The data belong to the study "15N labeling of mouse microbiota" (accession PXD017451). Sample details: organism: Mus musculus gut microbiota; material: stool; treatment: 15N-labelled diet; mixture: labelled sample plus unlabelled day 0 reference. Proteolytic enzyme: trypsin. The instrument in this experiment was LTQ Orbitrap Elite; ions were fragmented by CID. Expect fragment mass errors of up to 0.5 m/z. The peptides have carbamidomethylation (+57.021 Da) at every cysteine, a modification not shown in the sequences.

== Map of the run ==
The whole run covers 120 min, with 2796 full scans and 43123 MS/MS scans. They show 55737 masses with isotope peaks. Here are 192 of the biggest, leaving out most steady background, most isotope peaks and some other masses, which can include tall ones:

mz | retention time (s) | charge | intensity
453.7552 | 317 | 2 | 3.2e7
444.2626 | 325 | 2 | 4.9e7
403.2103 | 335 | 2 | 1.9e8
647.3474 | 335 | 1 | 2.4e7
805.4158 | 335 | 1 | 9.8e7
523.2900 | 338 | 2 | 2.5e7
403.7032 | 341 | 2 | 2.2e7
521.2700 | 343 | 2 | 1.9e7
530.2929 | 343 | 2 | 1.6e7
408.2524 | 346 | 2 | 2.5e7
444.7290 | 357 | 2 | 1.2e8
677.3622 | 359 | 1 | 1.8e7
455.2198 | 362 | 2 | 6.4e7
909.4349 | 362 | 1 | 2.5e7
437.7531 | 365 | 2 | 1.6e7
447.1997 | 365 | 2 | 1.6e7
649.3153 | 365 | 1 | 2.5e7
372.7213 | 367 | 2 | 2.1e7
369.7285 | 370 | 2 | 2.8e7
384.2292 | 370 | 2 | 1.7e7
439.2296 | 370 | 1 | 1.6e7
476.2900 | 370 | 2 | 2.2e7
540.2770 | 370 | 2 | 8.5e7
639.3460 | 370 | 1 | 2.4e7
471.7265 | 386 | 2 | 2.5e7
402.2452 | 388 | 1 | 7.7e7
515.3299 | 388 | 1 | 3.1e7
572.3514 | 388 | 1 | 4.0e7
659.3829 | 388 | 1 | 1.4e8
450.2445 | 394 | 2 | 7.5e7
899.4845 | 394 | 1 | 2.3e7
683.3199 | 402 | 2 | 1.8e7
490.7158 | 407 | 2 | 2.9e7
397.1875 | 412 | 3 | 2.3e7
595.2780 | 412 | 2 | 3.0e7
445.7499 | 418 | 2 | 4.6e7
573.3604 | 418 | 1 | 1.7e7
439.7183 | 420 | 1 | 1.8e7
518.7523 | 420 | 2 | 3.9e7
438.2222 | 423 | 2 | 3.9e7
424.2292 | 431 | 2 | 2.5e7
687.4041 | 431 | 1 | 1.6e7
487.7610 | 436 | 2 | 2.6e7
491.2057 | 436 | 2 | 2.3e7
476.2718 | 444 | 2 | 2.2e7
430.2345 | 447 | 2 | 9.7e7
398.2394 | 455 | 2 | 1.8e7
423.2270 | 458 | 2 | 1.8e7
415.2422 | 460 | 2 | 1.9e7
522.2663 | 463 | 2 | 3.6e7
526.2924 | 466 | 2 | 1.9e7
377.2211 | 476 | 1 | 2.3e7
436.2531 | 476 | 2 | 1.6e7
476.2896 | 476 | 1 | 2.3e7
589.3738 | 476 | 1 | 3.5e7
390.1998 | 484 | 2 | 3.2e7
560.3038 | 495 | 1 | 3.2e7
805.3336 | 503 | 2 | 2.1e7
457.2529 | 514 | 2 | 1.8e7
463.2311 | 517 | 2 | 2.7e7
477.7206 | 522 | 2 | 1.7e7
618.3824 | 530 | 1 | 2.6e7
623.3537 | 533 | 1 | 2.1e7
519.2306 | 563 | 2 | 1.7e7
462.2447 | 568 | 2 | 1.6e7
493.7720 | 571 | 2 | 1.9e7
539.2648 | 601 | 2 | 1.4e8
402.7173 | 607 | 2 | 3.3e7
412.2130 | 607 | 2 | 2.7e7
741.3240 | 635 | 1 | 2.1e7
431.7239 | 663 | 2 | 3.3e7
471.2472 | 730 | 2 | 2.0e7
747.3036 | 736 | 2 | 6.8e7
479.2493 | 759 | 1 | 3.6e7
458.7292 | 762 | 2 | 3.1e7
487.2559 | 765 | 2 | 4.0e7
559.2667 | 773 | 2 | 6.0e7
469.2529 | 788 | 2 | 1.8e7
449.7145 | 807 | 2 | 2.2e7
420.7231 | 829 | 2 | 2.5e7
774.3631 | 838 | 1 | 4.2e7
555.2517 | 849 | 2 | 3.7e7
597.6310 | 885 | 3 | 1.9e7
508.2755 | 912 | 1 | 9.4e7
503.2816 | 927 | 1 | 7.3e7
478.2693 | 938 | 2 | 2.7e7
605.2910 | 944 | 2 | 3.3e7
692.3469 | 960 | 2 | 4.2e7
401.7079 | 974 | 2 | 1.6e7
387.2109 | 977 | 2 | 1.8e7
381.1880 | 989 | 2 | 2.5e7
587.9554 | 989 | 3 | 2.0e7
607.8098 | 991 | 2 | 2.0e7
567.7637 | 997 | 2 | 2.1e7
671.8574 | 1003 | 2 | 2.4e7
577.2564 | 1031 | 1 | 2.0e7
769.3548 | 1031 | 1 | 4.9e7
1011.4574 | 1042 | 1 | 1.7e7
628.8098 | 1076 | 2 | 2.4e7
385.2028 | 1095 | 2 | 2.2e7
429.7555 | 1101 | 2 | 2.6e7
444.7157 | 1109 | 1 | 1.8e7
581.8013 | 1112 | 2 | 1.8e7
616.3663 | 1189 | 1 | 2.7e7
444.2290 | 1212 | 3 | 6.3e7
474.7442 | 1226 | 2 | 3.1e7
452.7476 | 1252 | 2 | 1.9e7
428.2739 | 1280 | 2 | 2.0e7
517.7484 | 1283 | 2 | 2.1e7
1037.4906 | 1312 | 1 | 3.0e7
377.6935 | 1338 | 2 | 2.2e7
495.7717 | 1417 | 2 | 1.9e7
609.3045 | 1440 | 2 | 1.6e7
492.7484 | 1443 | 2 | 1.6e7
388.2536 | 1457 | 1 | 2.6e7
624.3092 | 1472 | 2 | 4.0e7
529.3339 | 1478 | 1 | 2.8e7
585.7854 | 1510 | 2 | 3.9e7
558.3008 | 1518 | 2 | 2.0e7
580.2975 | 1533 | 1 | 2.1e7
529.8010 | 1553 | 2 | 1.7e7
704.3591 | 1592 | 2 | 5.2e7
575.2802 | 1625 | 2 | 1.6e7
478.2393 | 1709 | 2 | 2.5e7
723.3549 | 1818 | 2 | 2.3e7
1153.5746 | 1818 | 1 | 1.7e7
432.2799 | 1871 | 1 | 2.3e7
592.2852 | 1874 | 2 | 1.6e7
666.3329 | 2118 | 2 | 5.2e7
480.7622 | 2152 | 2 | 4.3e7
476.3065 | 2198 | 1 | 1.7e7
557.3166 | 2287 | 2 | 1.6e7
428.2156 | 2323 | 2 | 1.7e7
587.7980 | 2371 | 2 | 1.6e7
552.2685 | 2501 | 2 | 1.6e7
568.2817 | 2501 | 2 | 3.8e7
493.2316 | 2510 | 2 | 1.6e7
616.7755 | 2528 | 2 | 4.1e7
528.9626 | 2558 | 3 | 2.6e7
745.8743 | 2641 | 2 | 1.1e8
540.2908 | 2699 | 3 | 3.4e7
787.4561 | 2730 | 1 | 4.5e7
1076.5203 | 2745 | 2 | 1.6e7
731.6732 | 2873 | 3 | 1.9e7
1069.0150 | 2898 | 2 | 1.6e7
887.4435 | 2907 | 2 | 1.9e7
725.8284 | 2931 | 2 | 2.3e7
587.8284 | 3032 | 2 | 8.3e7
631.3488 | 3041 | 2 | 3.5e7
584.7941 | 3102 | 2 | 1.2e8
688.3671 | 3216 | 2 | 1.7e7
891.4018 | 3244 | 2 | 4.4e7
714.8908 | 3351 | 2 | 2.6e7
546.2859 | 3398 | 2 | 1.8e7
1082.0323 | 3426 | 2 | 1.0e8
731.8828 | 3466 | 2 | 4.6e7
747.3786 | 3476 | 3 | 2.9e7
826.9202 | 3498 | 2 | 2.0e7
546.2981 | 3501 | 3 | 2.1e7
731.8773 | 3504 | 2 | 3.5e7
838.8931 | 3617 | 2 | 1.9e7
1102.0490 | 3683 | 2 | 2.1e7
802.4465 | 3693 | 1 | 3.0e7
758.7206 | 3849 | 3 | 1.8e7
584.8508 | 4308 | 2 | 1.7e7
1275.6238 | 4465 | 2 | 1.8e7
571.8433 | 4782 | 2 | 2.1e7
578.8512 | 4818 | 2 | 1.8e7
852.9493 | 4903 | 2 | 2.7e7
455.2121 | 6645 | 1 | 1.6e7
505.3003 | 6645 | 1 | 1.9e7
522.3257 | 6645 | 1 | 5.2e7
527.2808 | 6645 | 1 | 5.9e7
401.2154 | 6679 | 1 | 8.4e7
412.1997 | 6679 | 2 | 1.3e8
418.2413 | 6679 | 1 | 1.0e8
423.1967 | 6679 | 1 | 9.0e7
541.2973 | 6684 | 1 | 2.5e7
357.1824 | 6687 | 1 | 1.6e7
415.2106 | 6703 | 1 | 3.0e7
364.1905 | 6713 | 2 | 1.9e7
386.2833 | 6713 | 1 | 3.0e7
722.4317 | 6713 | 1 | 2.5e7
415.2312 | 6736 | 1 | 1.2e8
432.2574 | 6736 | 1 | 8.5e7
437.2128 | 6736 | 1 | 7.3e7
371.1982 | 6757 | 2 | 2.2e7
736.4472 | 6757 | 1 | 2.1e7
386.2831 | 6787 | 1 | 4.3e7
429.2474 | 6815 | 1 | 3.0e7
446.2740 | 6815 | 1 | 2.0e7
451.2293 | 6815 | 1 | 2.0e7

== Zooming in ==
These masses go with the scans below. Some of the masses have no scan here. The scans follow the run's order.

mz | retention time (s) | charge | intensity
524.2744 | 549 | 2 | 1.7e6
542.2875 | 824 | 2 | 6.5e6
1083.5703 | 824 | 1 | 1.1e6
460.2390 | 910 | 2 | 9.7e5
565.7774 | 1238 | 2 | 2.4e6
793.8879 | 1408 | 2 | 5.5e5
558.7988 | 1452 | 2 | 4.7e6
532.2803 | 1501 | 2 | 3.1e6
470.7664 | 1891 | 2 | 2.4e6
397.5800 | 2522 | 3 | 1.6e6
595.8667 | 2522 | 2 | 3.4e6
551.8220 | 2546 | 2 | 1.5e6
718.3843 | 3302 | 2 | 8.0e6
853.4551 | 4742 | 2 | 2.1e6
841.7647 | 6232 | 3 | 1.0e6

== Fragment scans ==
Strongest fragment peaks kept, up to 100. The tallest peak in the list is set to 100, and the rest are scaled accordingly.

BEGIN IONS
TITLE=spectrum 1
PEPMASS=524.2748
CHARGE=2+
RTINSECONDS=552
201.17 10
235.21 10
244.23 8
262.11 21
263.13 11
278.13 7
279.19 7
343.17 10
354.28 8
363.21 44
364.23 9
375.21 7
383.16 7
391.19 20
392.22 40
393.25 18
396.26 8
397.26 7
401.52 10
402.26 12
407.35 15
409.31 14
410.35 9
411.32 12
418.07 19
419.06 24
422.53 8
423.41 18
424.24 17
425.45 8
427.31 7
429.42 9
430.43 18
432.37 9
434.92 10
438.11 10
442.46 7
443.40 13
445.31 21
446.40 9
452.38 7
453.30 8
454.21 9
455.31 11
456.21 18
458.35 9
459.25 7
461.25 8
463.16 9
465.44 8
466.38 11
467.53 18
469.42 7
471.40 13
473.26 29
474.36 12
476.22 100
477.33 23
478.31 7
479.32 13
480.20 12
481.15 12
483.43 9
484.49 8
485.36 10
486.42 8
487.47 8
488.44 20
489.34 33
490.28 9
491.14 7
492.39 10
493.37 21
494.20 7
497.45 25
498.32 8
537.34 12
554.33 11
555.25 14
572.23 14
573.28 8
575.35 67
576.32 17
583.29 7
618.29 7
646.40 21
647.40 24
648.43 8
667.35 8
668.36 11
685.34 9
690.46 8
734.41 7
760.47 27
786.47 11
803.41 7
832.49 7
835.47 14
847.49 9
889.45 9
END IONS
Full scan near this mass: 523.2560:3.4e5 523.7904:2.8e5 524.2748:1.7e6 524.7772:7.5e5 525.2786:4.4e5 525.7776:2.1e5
Labelled peaks: 262.11 (y(2)); 363.21 (y(3)); 476.22 (y(4)); 575.35 (y(5)); 646.40 (y(6)); 760.47 (y(7)); 889.45 (y(8)); 402.26 (b(4)); 473.26 (b(5)); 572.23 (b(6)); 685.34 (b(7)); 786.47 (b(8)); 456.21 (b(5)-NH3); 555.25 (b(6)-NH3); 667.35 (b(7)-H2O); 668.36 (b(7)-NH3); 364.23 (y(3) isotope); 474.36 (b(5) isotope); 477.33 (y(4) isotope); 576.32 (y(5) isotope)
Possible sequences:
  ASENAVLTSR: 99%

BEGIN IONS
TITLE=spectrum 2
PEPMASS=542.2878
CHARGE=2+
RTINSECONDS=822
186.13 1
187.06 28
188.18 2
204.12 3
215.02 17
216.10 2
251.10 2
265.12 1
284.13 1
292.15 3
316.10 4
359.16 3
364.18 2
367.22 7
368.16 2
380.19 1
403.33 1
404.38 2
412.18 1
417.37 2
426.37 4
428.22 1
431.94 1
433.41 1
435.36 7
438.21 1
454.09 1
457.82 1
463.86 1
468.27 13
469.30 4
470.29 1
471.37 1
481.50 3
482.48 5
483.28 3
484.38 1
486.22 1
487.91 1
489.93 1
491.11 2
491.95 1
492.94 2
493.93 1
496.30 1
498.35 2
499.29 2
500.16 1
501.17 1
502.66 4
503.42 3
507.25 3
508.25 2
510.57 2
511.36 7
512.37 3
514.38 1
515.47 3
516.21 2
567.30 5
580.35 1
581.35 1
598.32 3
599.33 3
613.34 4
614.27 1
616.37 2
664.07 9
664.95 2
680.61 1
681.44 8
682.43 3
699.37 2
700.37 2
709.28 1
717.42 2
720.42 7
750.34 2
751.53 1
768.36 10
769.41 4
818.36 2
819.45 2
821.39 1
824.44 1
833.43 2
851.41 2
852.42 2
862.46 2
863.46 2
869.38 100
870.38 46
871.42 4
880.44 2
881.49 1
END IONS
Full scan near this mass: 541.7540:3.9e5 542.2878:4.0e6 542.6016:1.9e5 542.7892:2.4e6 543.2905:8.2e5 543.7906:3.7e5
Labelled peaks: 204.12 (y(2)); 367.22 (y(3)); 468.27 (y(4)); 567.30 (y(5)); 681.44 (y(6)); 768.36 (y(7)); 869.38 (y(8)); 215.02 (b(2)); 316.10 (b(3)); 750.34 (y(7)-H2O); 851.41 (y(8)-H2O); 598.32 (b(6)-H2O); 599.33 (b(6)-NH3); 699.37 (b(7)-H2O); 187.06 (a(2) or y(2)-NH3); 368.16 (y(3) isotope); 469.30 (y(4) isotope); 682.43 (y(6) isotope); 751.53 (y(7)-H2O isotope); 769.41 (y(7) isotope); 870.38 (y(8) isotope)
Possible sequences:
  TITSNVTYGK: 99%

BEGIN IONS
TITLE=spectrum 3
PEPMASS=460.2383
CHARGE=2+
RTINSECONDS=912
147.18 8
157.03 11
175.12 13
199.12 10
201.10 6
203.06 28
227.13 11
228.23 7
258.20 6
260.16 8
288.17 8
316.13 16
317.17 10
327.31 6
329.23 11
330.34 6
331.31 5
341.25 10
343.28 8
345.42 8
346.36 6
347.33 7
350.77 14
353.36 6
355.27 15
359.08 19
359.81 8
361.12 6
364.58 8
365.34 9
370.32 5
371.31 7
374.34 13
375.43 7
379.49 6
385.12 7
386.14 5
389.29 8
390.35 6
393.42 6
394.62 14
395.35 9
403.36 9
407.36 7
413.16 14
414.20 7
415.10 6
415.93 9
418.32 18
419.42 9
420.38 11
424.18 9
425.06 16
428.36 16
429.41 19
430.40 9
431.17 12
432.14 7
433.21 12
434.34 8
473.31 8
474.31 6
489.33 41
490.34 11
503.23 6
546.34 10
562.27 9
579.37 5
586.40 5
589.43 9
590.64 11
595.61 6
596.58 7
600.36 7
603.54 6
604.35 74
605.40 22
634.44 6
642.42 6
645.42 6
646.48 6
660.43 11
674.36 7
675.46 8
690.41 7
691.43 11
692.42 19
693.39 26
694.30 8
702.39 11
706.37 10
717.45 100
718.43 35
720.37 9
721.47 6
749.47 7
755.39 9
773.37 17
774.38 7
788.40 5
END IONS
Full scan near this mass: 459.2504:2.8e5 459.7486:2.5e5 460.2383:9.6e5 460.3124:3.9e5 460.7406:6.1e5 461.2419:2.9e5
Labelled peaks: 147.18 (y(1)); 260.16 (y(2)); 418.32 (y(4)); 489.33 (y(5)); 604.35 (y(6)); 717.45 (y(7)); 203.06 (b(2)); 316.13 (b(3)); 431.17 (b(4)); 773.37 (b(8)); 586.40 (y(6)-H2O); 413.16 (b(4)-H2O); 755.39 (b(8)-H2O); 175.12 (a(2)); 288.17 (a(3)); 490.34 (y(5) isotope); 605.40 (y(6) isotope); 718.43 (y(7) isotope); 774.38 (b(8) isotope)
Possible sequences:
  SDLDASAIK: 99%

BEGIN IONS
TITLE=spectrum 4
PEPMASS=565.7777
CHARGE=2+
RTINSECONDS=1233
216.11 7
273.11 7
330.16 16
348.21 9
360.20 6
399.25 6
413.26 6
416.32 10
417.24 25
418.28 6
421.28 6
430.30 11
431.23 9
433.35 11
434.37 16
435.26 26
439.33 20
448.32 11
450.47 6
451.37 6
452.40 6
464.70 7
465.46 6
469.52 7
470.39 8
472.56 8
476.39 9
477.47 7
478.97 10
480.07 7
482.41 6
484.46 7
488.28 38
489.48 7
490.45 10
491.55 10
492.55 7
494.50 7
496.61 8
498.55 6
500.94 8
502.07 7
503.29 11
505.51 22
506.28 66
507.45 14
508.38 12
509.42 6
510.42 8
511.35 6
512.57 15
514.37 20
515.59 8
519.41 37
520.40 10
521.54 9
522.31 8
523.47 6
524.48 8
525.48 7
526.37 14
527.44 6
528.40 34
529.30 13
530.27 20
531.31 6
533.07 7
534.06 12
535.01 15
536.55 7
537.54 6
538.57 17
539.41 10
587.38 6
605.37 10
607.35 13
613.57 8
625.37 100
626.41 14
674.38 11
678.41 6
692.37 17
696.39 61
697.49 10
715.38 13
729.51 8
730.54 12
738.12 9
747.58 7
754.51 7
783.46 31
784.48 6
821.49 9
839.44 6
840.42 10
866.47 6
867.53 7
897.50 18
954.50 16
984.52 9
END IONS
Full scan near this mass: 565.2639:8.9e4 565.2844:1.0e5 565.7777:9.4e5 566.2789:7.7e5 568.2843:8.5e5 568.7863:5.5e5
Labelled peaks: 348.21 (y(5)); 435.26 (y(6)); 506.28 (y(7)); 605.37 (y(8)); 692.37 (y(9)); 839.44 (y(10)); 439.33 (b(3)); 526.37 (b(4)); 625.37 (b(5)); 696.39 (b(6)); 783.46 (b(7)); 840.42 (b(8)); 897.50 (b(9)); 954.50 (b(10)); 528.40 (b(11)++); 216.11 (y(3)-H2O); 273.11 (y(4)-H2O); 330.16 (y(5)-H2O); 417.24 (y(6)-H2O); 587.38 (y(8)-H2O); 674.38 (y(9)-H2O); 984.52 (y(11)-H2O); 421.28 (b(3)-H2O); 607.35 (b(5)-H2O); 678.41 (b(6)-H2O); 418.28 (y(6)-H2O isotope); 507.45 (y(7) isotope); 527.44 (b(4) isotope); 626.41 (b(5) isotope); 697.49 (b(6) isotope); 784.48 (b(7) isotope)
Possible sequences:
  KYFSVASGGGTG: 99%

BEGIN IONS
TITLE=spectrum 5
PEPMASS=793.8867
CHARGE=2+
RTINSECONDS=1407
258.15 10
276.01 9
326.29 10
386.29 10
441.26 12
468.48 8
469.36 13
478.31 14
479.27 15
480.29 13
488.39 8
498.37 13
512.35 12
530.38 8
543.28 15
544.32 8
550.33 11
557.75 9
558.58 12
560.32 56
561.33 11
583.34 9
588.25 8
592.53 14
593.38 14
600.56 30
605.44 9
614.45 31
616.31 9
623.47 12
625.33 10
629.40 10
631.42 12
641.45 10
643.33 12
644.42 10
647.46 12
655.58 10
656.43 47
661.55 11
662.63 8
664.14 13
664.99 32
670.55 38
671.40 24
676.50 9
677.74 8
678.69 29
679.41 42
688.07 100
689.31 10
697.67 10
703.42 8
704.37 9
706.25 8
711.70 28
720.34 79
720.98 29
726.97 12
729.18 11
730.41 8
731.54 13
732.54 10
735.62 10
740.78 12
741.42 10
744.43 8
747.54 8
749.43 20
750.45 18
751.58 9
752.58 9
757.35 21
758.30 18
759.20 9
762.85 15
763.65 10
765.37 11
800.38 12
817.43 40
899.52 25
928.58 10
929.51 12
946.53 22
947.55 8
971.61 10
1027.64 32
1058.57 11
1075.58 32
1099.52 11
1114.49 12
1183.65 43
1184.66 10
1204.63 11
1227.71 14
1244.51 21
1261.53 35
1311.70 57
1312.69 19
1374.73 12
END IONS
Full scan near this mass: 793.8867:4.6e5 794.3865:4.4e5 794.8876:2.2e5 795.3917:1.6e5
Labelled peaks: 560.32 (y(4)); 817.43 (y(6)); 946.53 (y(7)); 1075.58 (y(8)); 1204.63 (y(9)); 1261.53 (y(10)); 631.42 (y(10)++); 1374.73 (y(11)); 688.07 (y(11)++); 744.43 (y(12)++); 326.29 (b(3)); 512.35 (b(5)); 641.45 (b(6)); 899.52 (b(8)); 1027.64 (b(9)); 1183.65 (b(10)); 1311.70 (b(11)); 656.43 (b(11)++); 720.34 (b(12)++); 258.15 (y(2)-H2O); 543.28 (y(4)-NH3); 800.38 (y(6)-NH3); 1244.51 (y(10)-NH3); 561.33 (y(4) isotope); 947.55 (y(7) isotope); 1184.66 (b(10) isotope); 1312.69 (b(11) isotope)
Possible sequences:
  VLLGEEEEQRQQE: 99%

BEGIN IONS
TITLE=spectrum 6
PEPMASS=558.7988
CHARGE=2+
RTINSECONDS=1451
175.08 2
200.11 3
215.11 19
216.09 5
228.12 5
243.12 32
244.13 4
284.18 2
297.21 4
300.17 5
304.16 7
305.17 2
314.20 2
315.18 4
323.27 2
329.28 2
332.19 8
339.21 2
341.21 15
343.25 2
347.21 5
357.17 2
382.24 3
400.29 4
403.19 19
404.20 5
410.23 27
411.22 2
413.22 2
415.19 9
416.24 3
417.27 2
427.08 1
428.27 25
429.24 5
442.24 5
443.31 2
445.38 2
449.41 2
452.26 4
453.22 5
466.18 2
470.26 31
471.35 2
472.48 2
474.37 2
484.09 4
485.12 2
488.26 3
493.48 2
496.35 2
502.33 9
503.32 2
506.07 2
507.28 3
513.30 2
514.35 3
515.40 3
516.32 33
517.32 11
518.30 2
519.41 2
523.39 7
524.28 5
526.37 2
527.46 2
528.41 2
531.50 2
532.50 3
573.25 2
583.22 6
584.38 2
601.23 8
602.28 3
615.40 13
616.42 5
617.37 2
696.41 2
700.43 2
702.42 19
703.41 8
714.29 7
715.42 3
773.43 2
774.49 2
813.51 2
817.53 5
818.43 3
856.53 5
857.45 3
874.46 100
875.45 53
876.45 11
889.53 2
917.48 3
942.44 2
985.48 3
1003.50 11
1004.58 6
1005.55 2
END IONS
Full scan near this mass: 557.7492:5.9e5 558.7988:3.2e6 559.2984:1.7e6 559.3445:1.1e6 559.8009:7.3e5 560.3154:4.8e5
Labelled peaks: 175.08 (y(1)); 304.16 (y(2)); 403.19 (y(3)); 516.32 (y(4)); 615.40 (y(5)); 702.42 (y(6)); 817.53 (y(7)); 874.46 (y(8)); 1003.50 (y(9)); 243.12 (b(2)); 300.17 (b(3)); 415.19 (b(4)); 601.23 (b(6)); 714.29 (b(7)); 813.51 (b(8)); 856.53 (y(8)-H2O); 985.48 (y(9)-H2O); 583.22 (b(6)-H2O); 696.41 (b(7)-H2O); 215.11 (a(2)); 502.33 (y(9)++ or b(5)); 404.20 (y(3) isotope); 416.24 (b(4) isotope); 517.32 (y(4) isotope); 584.38 (b(6)-H2O isotope); 602.28 (b(6) isotope); 616.42 (y(5) isotope); 703.41 (y(6) isotope); 715.42 (b(7) isotope); 818.43 (y(7) isotope); 875.45 (y(8) isotope); 1004.58 (y(9) isotope)
Possible sequences:
  IEGDSVIVER: 99%

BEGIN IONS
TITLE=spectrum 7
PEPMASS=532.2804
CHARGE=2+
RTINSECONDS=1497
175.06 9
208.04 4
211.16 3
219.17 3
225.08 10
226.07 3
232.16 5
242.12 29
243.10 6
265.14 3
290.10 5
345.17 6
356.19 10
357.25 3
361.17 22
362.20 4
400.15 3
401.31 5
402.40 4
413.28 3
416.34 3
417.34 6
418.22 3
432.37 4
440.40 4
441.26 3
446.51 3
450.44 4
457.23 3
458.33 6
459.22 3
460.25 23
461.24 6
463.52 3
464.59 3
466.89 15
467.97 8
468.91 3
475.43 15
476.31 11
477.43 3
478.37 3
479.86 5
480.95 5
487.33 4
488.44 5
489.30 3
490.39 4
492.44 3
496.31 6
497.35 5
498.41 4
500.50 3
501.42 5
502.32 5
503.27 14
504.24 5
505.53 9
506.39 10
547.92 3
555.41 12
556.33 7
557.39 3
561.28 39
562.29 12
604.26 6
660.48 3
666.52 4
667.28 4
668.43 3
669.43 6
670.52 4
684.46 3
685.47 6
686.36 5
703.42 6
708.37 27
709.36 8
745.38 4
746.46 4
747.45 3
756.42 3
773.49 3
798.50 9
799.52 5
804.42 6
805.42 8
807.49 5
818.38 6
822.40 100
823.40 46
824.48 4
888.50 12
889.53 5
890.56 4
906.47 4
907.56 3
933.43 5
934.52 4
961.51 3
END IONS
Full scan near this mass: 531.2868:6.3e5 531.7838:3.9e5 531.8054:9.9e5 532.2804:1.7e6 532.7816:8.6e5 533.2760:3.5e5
Labelled peaks: 175.06 (y(1)); 290.10 (y(2)); 361.17 (y(3)); 460.25 (y(4)); 561.28 (y(5)); 708.37 (y(6)); 822.40 (y(7)); 242.12 (b(2)); 356.19 (b(3)); 503.27 (b(4)); 604.26 (b(5)); 703.42 (b(6)); 804.42 (y(7)-H2O); 805.42 (y(7)-NH3); 933.43 (y(8)-NH3); 466.89 (y(8)-H2O++); 225.08 (b(2)-NH3); 756.42 (b(7)-H2O); 357.25 (b(3) isotope); 362.20 (y(3) isotope); 461.24 (y(4) isotope); 504.24 (b(4) isotope); 562.29 (y(5) isotope); 709.36 (y(6) isotope); 823.40 (y(7) isotope); 934.52 (y(8)-NH3 isotope)
Possible sequences:
  LQNFTVADR: 99%

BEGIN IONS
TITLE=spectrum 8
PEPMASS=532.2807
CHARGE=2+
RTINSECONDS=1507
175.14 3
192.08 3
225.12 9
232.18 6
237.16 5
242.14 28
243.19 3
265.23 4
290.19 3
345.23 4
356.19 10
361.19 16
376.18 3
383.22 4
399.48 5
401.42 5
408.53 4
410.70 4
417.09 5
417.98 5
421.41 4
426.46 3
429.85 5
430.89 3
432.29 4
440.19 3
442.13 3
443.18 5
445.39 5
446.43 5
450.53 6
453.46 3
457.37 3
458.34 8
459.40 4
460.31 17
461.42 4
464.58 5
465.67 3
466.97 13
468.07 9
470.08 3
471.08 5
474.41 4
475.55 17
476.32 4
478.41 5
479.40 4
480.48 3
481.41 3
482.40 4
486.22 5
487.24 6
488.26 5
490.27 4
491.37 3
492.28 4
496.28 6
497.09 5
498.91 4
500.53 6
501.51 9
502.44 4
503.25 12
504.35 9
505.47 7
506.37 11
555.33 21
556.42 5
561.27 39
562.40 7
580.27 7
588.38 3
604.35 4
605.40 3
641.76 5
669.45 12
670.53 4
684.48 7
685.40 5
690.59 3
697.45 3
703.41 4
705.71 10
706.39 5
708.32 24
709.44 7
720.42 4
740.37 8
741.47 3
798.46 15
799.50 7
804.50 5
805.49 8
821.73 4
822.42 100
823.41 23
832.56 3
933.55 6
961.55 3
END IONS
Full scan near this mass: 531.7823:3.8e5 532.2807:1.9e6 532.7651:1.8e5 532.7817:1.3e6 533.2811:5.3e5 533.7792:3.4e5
The same precursor as scan 7 and at about the same time. Shared peaks include that scan's b(6), y(1), y(2), y(3), y(4), y(5), y(6) and y(7).
Labelled peaks: 175.14 (y(1)); 290.19 (y(2)); 361.19 (y(3)); 460.31 (y(4)); 561.27 (y(5)); 708.32 (y(6)); 822.42 (y(7)); 242.14 (b(2)); 356.19 (b(3)); 503.25 (b(4)); 604.35 (b(5)); 703.41 (b(6)); 443.18 (y(4)-NH3); 466.97 (y(8)-H2O++); 225.12 (b(2)-NH3); 486.22 (b(4)-NH3); 461.42 (y(4) isotope); 562.40 (y(5) isotope); 709.44 (y(6) isotope); 823.41 (y(7) isotope)
Possible sequences:
  LQNFTVADR: 99%

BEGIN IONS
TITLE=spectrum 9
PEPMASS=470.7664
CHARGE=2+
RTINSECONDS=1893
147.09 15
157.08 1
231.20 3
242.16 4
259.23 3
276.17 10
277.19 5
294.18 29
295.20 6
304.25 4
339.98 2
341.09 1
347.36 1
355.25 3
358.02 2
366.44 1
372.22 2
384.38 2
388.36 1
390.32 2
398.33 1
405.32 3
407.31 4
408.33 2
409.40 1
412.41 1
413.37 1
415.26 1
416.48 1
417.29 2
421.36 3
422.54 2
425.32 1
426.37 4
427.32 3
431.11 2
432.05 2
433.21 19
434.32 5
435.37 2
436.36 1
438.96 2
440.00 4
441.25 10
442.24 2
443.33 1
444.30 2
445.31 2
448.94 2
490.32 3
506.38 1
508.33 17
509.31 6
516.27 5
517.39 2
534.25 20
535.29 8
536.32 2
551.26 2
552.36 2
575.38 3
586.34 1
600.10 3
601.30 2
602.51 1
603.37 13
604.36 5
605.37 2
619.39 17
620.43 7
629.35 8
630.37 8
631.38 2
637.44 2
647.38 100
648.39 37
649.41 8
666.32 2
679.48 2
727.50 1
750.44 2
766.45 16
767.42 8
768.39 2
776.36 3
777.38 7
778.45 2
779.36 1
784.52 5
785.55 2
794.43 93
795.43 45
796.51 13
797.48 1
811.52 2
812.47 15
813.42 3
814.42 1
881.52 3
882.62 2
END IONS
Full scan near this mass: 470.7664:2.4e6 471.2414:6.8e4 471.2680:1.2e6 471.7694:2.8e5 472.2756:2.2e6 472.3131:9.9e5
Labelled peaks: 147.09 (y(1)); 294.18 (y(2)); 407.31 (y(3)); 508.33 (y(4)); 637.44 (y(5)); 784.52 (y(6)); 304.25 (b(2)); 433.21 (b(3)); 534.25 (b(4)); 647.38 (b(5)); 794.43 (b(6)); 490.32 (y(4)-H2O); 516.27 (b(4)-H2O); 629.35 (b(5)-H2O); 630.37 (b(5)-NH3); 776.36 (b(6)-H2O); 777.38 (b(6)-NH3); 405.32 (a(3)); 276.17 (a(2) or y(2)-H2O); 619.39 (y(5)-H2O or a(5)); 766.45 (y(6)-H2O or a(6)); 408.33 (y(3) isotope); 434.32 (b(3) isotope); 509.31 (y(4) isotope); 517.39 (b(4)-H2O isotope); 535.29 (b(4) isotope); 631.38 (b(5)-NH3 isotope); 648.39 (b(5) isotope); 778.45 (b(6)-NH3 isotope); 785.55 (y(6) isotope); 795.43 (b(6) isotope)
Possible sequences:
  RFQ(+0.98)TLFK: 99%

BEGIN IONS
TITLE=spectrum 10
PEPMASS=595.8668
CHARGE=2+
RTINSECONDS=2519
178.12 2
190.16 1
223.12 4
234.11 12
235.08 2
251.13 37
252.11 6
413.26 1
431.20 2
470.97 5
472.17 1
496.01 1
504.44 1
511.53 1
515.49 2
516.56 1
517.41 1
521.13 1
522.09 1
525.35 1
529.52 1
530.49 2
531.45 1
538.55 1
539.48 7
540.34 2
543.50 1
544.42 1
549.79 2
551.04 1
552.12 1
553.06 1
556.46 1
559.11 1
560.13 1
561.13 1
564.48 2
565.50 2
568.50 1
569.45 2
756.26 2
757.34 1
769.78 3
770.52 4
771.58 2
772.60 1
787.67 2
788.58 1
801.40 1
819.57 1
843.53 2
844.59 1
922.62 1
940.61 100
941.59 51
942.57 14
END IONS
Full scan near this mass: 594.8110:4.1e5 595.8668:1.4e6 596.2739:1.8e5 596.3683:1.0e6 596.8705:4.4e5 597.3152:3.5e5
Labelled peaks: 940.61 (y(9)); 470.97 (y(9)++); 539.48 (y(10)++); 251.13 (b(2)); 530.49 (y(10)-H2O++); 234.11 (b(2)-NH3); 223.12 (a(2)); 941.59 (y(9) isotope)
Possible sequences:
  LHPSVNLGIIK: 70%
  LHPSVNIGIIK: 25%
The I/L forms fit the peaks equally well.

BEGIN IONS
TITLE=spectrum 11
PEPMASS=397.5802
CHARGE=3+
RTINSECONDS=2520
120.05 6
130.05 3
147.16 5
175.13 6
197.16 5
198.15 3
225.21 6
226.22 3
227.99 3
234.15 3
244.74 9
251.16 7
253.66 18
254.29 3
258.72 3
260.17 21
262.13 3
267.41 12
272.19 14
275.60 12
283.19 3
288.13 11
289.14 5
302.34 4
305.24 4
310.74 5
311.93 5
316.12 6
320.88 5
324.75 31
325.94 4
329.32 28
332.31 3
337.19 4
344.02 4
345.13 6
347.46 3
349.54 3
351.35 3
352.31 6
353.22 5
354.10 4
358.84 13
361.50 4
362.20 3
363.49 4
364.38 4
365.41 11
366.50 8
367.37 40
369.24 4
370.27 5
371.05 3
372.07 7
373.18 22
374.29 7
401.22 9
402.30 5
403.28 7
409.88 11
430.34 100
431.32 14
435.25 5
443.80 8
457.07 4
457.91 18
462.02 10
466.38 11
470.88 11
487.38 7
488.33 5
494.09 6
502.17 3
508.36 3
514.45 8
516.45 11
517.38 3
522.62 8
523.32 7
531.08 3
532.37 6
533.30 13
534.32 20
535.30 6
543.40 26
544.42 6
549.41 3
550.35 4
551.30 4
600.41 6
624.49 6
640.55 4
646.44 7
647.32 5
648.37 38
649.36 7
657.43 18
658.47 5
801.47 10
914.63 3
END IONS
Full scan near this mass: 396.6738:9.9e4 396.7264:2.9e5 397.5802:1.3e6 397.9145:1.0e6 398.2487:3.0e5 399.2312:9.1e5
Labelled peaks: 147.16 (y(1)); 260.17 (y(2)); 430.34 (y(4)); 543.40 (y(5)); 272.19 (y(5)++); 657.43 (y(6)); 329.32 (y(6)++); 470.88 (y(9)++); 251.16 (b(2)); 435.25 (b(4)); 534.32 (b(5)); 648.37 (b(6)); 324.75 (b(6)++); 409.88 (b(8)++); 466.38 (b(9)++); 462.02 (y(9)-H2O++); 801.47 (b(8)-NH3); 401.22 (b(8)-NH3++ or b(8)-H2O++); 431.32 (y(4) isotope); 535.30 (b(5) isotope); 544.42 (y(5) isotope); 649.36 (b(6) isotope); 658.47 (y(6) isotope)
Possible sequences:
  LHPSVNLGIIK: 70%
  LHPSVNIGIIK: 30%
The I/L forms fit the peaks equally well.

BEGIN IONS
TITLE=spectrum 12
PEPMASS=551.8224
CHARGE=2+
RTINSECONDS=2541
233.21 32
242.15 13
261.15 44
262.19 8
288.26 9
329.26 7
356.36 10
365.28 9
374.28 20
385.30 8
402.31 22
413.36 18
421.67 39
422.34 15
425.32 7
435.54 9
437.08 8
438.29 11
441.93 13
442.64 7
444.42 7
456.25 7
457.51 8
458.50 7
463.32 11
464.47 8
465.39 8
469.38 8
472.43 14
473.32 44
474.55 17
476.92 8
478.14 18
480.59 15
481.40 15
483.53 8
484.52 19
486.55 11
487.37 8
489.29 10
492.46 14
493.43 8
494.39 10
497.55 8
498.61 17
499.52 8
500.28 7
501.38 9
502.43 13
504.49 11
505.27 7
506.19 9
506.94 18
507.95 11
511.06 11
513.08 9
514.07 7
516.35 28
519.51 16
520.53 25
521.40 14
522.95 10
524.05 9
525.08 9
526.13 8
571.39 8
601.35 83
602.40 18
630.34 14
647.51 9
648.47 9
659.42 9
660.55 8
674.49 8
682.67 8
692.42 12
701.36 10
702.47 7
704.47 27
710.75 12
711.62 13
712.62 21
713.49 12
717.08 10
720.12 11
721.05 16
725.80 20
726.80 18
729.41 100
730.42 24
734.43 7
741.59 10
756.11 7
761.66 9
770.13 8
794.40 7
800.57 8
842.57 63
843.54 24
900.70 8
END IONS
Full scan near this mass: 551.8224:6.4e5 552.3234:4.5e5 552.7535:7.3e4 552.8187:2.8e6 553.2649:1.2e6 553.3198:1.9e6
Labelled peaks: 288.26 (y(2)); 402.31 (y(3)); 473.32 (y(4)); 601.35 (y(5)); 729.41 (y(6)); 842.57 (y(7)); 421.67 (y(7)++); 261.15 (b(2)); 374.28 (b(3)); 502.43 (b(4)); 630.34 (b(5)); 701.36 (b(6)); 385.30 (y(3)-NH3); 456.25 (y(4)-NH3); 356.36 (b(3)-H2O); 233.21 (a(2)); 602.40 (y(5) isotope); 730.42 (y(6) isotope); 843.54 (y(7) isotope)
Possible sequences:
  FLIQQANLR: 99%

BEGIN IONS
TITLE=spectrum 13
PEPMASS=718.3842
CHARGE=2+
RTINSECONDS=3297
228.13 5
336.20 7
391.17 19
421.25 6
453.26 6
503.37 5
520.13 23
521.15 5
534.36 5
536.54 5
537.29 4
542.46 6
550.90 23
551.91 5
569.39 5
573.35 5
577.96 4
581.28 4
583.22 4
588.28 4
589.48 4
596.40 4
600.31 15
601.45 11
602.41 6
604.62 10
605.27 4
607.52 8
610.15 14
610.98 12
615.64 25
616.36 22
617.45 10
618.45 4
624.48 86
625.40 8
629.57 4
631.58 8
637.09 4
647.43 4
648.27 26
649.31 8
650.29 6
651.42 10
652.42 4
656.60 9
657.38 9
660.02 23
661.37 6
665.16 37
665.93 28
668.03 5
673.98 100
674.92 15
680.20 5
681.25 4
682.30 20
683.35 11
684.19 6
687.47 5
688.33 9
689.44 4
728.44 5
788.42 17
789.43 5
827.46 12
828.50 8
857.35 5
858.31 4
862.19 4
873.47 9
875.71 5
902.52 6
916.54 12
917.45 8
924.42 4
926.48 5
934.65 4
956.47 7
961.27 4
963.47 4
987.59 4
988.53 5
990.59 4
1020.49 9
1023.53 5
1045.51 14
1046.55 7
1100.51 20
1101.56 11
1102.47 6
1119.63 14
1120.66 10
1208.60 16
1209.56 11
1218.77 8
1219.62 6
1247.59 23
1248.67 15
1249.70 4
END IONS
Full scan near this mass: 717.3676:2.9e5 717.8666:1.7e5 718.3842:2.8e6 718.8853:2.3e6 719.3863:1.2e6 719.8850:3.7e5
Labelled peaks: no assignments
Possible sequences: no confident match

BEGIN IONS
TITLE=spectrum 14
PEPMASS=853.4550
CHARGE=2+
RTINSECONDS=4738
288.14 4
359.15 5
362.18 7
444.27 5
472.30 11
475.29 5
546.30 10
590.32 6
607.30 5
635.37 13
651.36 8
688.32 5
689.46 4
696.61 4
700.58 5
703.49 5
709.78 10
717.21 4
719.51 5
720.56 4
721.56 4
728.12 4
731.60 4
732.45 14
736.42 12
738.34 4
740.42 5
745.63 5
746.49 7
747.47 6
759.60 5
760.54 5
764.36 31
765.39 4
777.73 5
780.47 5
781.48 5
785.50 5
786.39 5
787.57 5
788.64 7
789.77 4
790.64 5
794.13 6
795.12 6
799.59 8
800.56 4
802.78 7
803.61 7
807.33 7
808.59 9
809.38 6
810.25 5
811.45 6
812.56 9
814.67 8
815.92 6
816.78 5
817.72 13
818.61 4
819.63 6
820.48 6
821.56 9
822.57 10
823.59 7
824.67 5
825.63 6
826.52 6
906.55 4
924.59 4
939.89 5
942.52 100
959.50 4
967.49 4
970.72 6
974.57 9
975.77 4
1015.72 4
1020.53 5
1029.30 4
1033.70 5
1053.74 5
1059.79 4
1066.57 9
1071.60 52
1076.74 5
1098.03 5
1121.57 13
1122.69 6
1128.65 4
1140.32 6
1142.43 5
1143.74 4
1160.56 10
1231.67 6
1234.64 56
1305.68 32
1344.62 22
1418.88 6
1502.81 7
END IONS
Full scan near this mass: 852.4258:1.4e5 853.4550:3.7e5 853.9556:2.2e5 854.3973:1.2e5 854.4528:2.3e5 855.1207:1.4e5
Labelled peaks: no assignments
Possible sequences: none found

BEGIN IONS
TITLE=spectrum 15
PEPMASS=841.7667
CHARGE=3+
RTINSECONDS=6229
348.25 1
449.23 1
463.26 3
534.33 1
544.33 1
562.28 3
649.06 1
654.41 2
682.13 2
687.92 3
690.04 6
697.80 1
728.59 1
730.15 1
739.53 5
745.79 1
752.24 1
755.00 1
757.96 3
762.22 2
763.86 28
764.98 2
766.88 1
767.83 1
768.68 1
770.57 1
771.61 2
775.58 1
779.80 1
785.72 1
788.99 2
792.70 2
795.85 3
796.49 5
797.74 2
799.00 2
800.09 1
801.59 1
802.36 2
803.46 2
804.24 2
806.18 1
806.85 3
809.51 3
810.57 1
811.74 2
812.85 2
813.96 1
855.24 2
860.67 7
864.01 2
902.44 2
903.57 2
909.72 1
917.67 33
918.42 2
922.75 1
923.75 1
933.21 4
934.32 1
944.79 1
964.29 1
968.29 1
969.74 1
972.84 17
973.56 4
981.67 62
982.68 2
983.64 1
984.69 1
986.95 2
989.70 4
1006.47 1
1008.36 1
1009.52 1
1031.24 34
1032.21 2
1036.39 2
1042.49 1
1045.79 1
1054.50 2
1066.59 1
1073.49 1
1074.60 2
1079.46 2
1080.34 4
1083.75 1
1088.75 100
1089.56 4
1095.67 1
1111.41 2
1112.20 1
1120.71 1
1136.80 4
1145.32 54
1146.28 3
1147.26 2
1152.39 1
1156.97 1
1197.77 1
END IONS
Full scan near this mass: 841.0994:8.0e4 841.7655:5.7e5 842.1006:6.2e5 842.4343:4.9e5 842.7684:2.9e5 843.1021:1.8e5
Labelled peaks: 690.04 (y(6)); 917.67 (b(18)++); 981.67 (b(19)++); 1088.75 (b(21)++); 1145.32 (b(22)++); 972.84 (b(19)-NH3++ or b(19)-H2O++); 1031.24 (y(9) or b(10))
Possible sequences:
  VVGVAMFVDLETSSGDIIKDVNSK: 30%

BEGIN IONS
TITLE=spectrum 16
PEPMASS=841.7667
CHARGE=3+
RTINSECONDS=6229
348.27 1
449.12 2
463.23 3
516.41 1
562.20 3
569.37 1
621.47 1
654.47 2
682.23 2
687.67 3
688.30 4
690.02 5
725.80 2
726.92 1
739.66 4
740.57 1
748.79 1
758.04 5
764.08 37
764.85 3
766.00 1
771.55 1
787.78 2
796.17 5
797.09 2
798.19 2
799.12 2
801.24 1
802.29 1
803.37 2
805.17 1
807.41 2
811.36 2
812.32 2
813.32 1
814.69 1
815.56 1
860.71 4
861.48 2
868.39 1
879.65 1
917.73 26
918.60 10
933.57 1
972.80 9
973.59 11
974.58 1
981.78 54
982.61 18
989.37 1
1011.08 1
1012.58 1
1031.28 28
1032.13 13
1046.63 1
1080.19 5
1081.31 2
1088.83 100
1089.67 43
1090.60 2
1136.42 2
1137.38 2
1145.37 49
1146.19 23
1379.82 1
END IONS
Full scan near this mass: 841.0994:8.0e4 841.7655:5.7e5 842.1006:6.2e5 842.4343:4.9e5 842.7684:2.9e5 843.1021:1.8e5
Labelled peaks: 562.20 (y(5)); 690.02 (y(6)); 917.73 (b(18)++); 981.78 (b(19)++); 1088.83 (b(21)++); 1145.37 (b(22)++); 1136.42 (b(22)-H2O++); 972.80 (b(19)-NH3++ or b(19)-H2O++); 1031.28 (y(9) or b(10))
Possible sequences:
  VVGVAMFVDLETSSGDIIKDVNSK: 45%

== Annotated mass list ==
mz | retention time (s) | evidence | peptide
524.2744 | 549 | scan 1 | ASENAVLTSR
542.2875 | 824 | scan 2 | TITSNVTYGK
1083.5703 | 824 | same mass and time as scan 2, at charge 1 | TITSNVTYGK
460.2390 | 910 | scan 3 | SDLDASAIK
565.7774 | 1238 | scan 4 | KYFSVASGGGTG
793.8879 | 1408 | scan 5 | VLLGEEEEQRQQE
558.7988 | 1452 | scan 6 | IEGDSVIVER
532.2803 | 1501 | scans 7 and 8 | LQNFTVADR
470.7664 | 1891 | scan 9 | RFQ(+0.98)TLFK
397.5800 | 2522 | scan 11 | LHPSVNLGIIK (I or L uncertain)
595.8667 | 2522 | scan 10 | LHPSVNLGIIK (I or L uncertain)
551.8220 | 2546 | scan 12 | FLIQQANLR
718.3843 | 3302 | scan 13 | no label
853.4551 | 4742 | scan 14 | no label
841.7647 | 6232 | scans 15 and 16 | VVGVAMFVDLETSSGDIIKDVNSK (only a guess)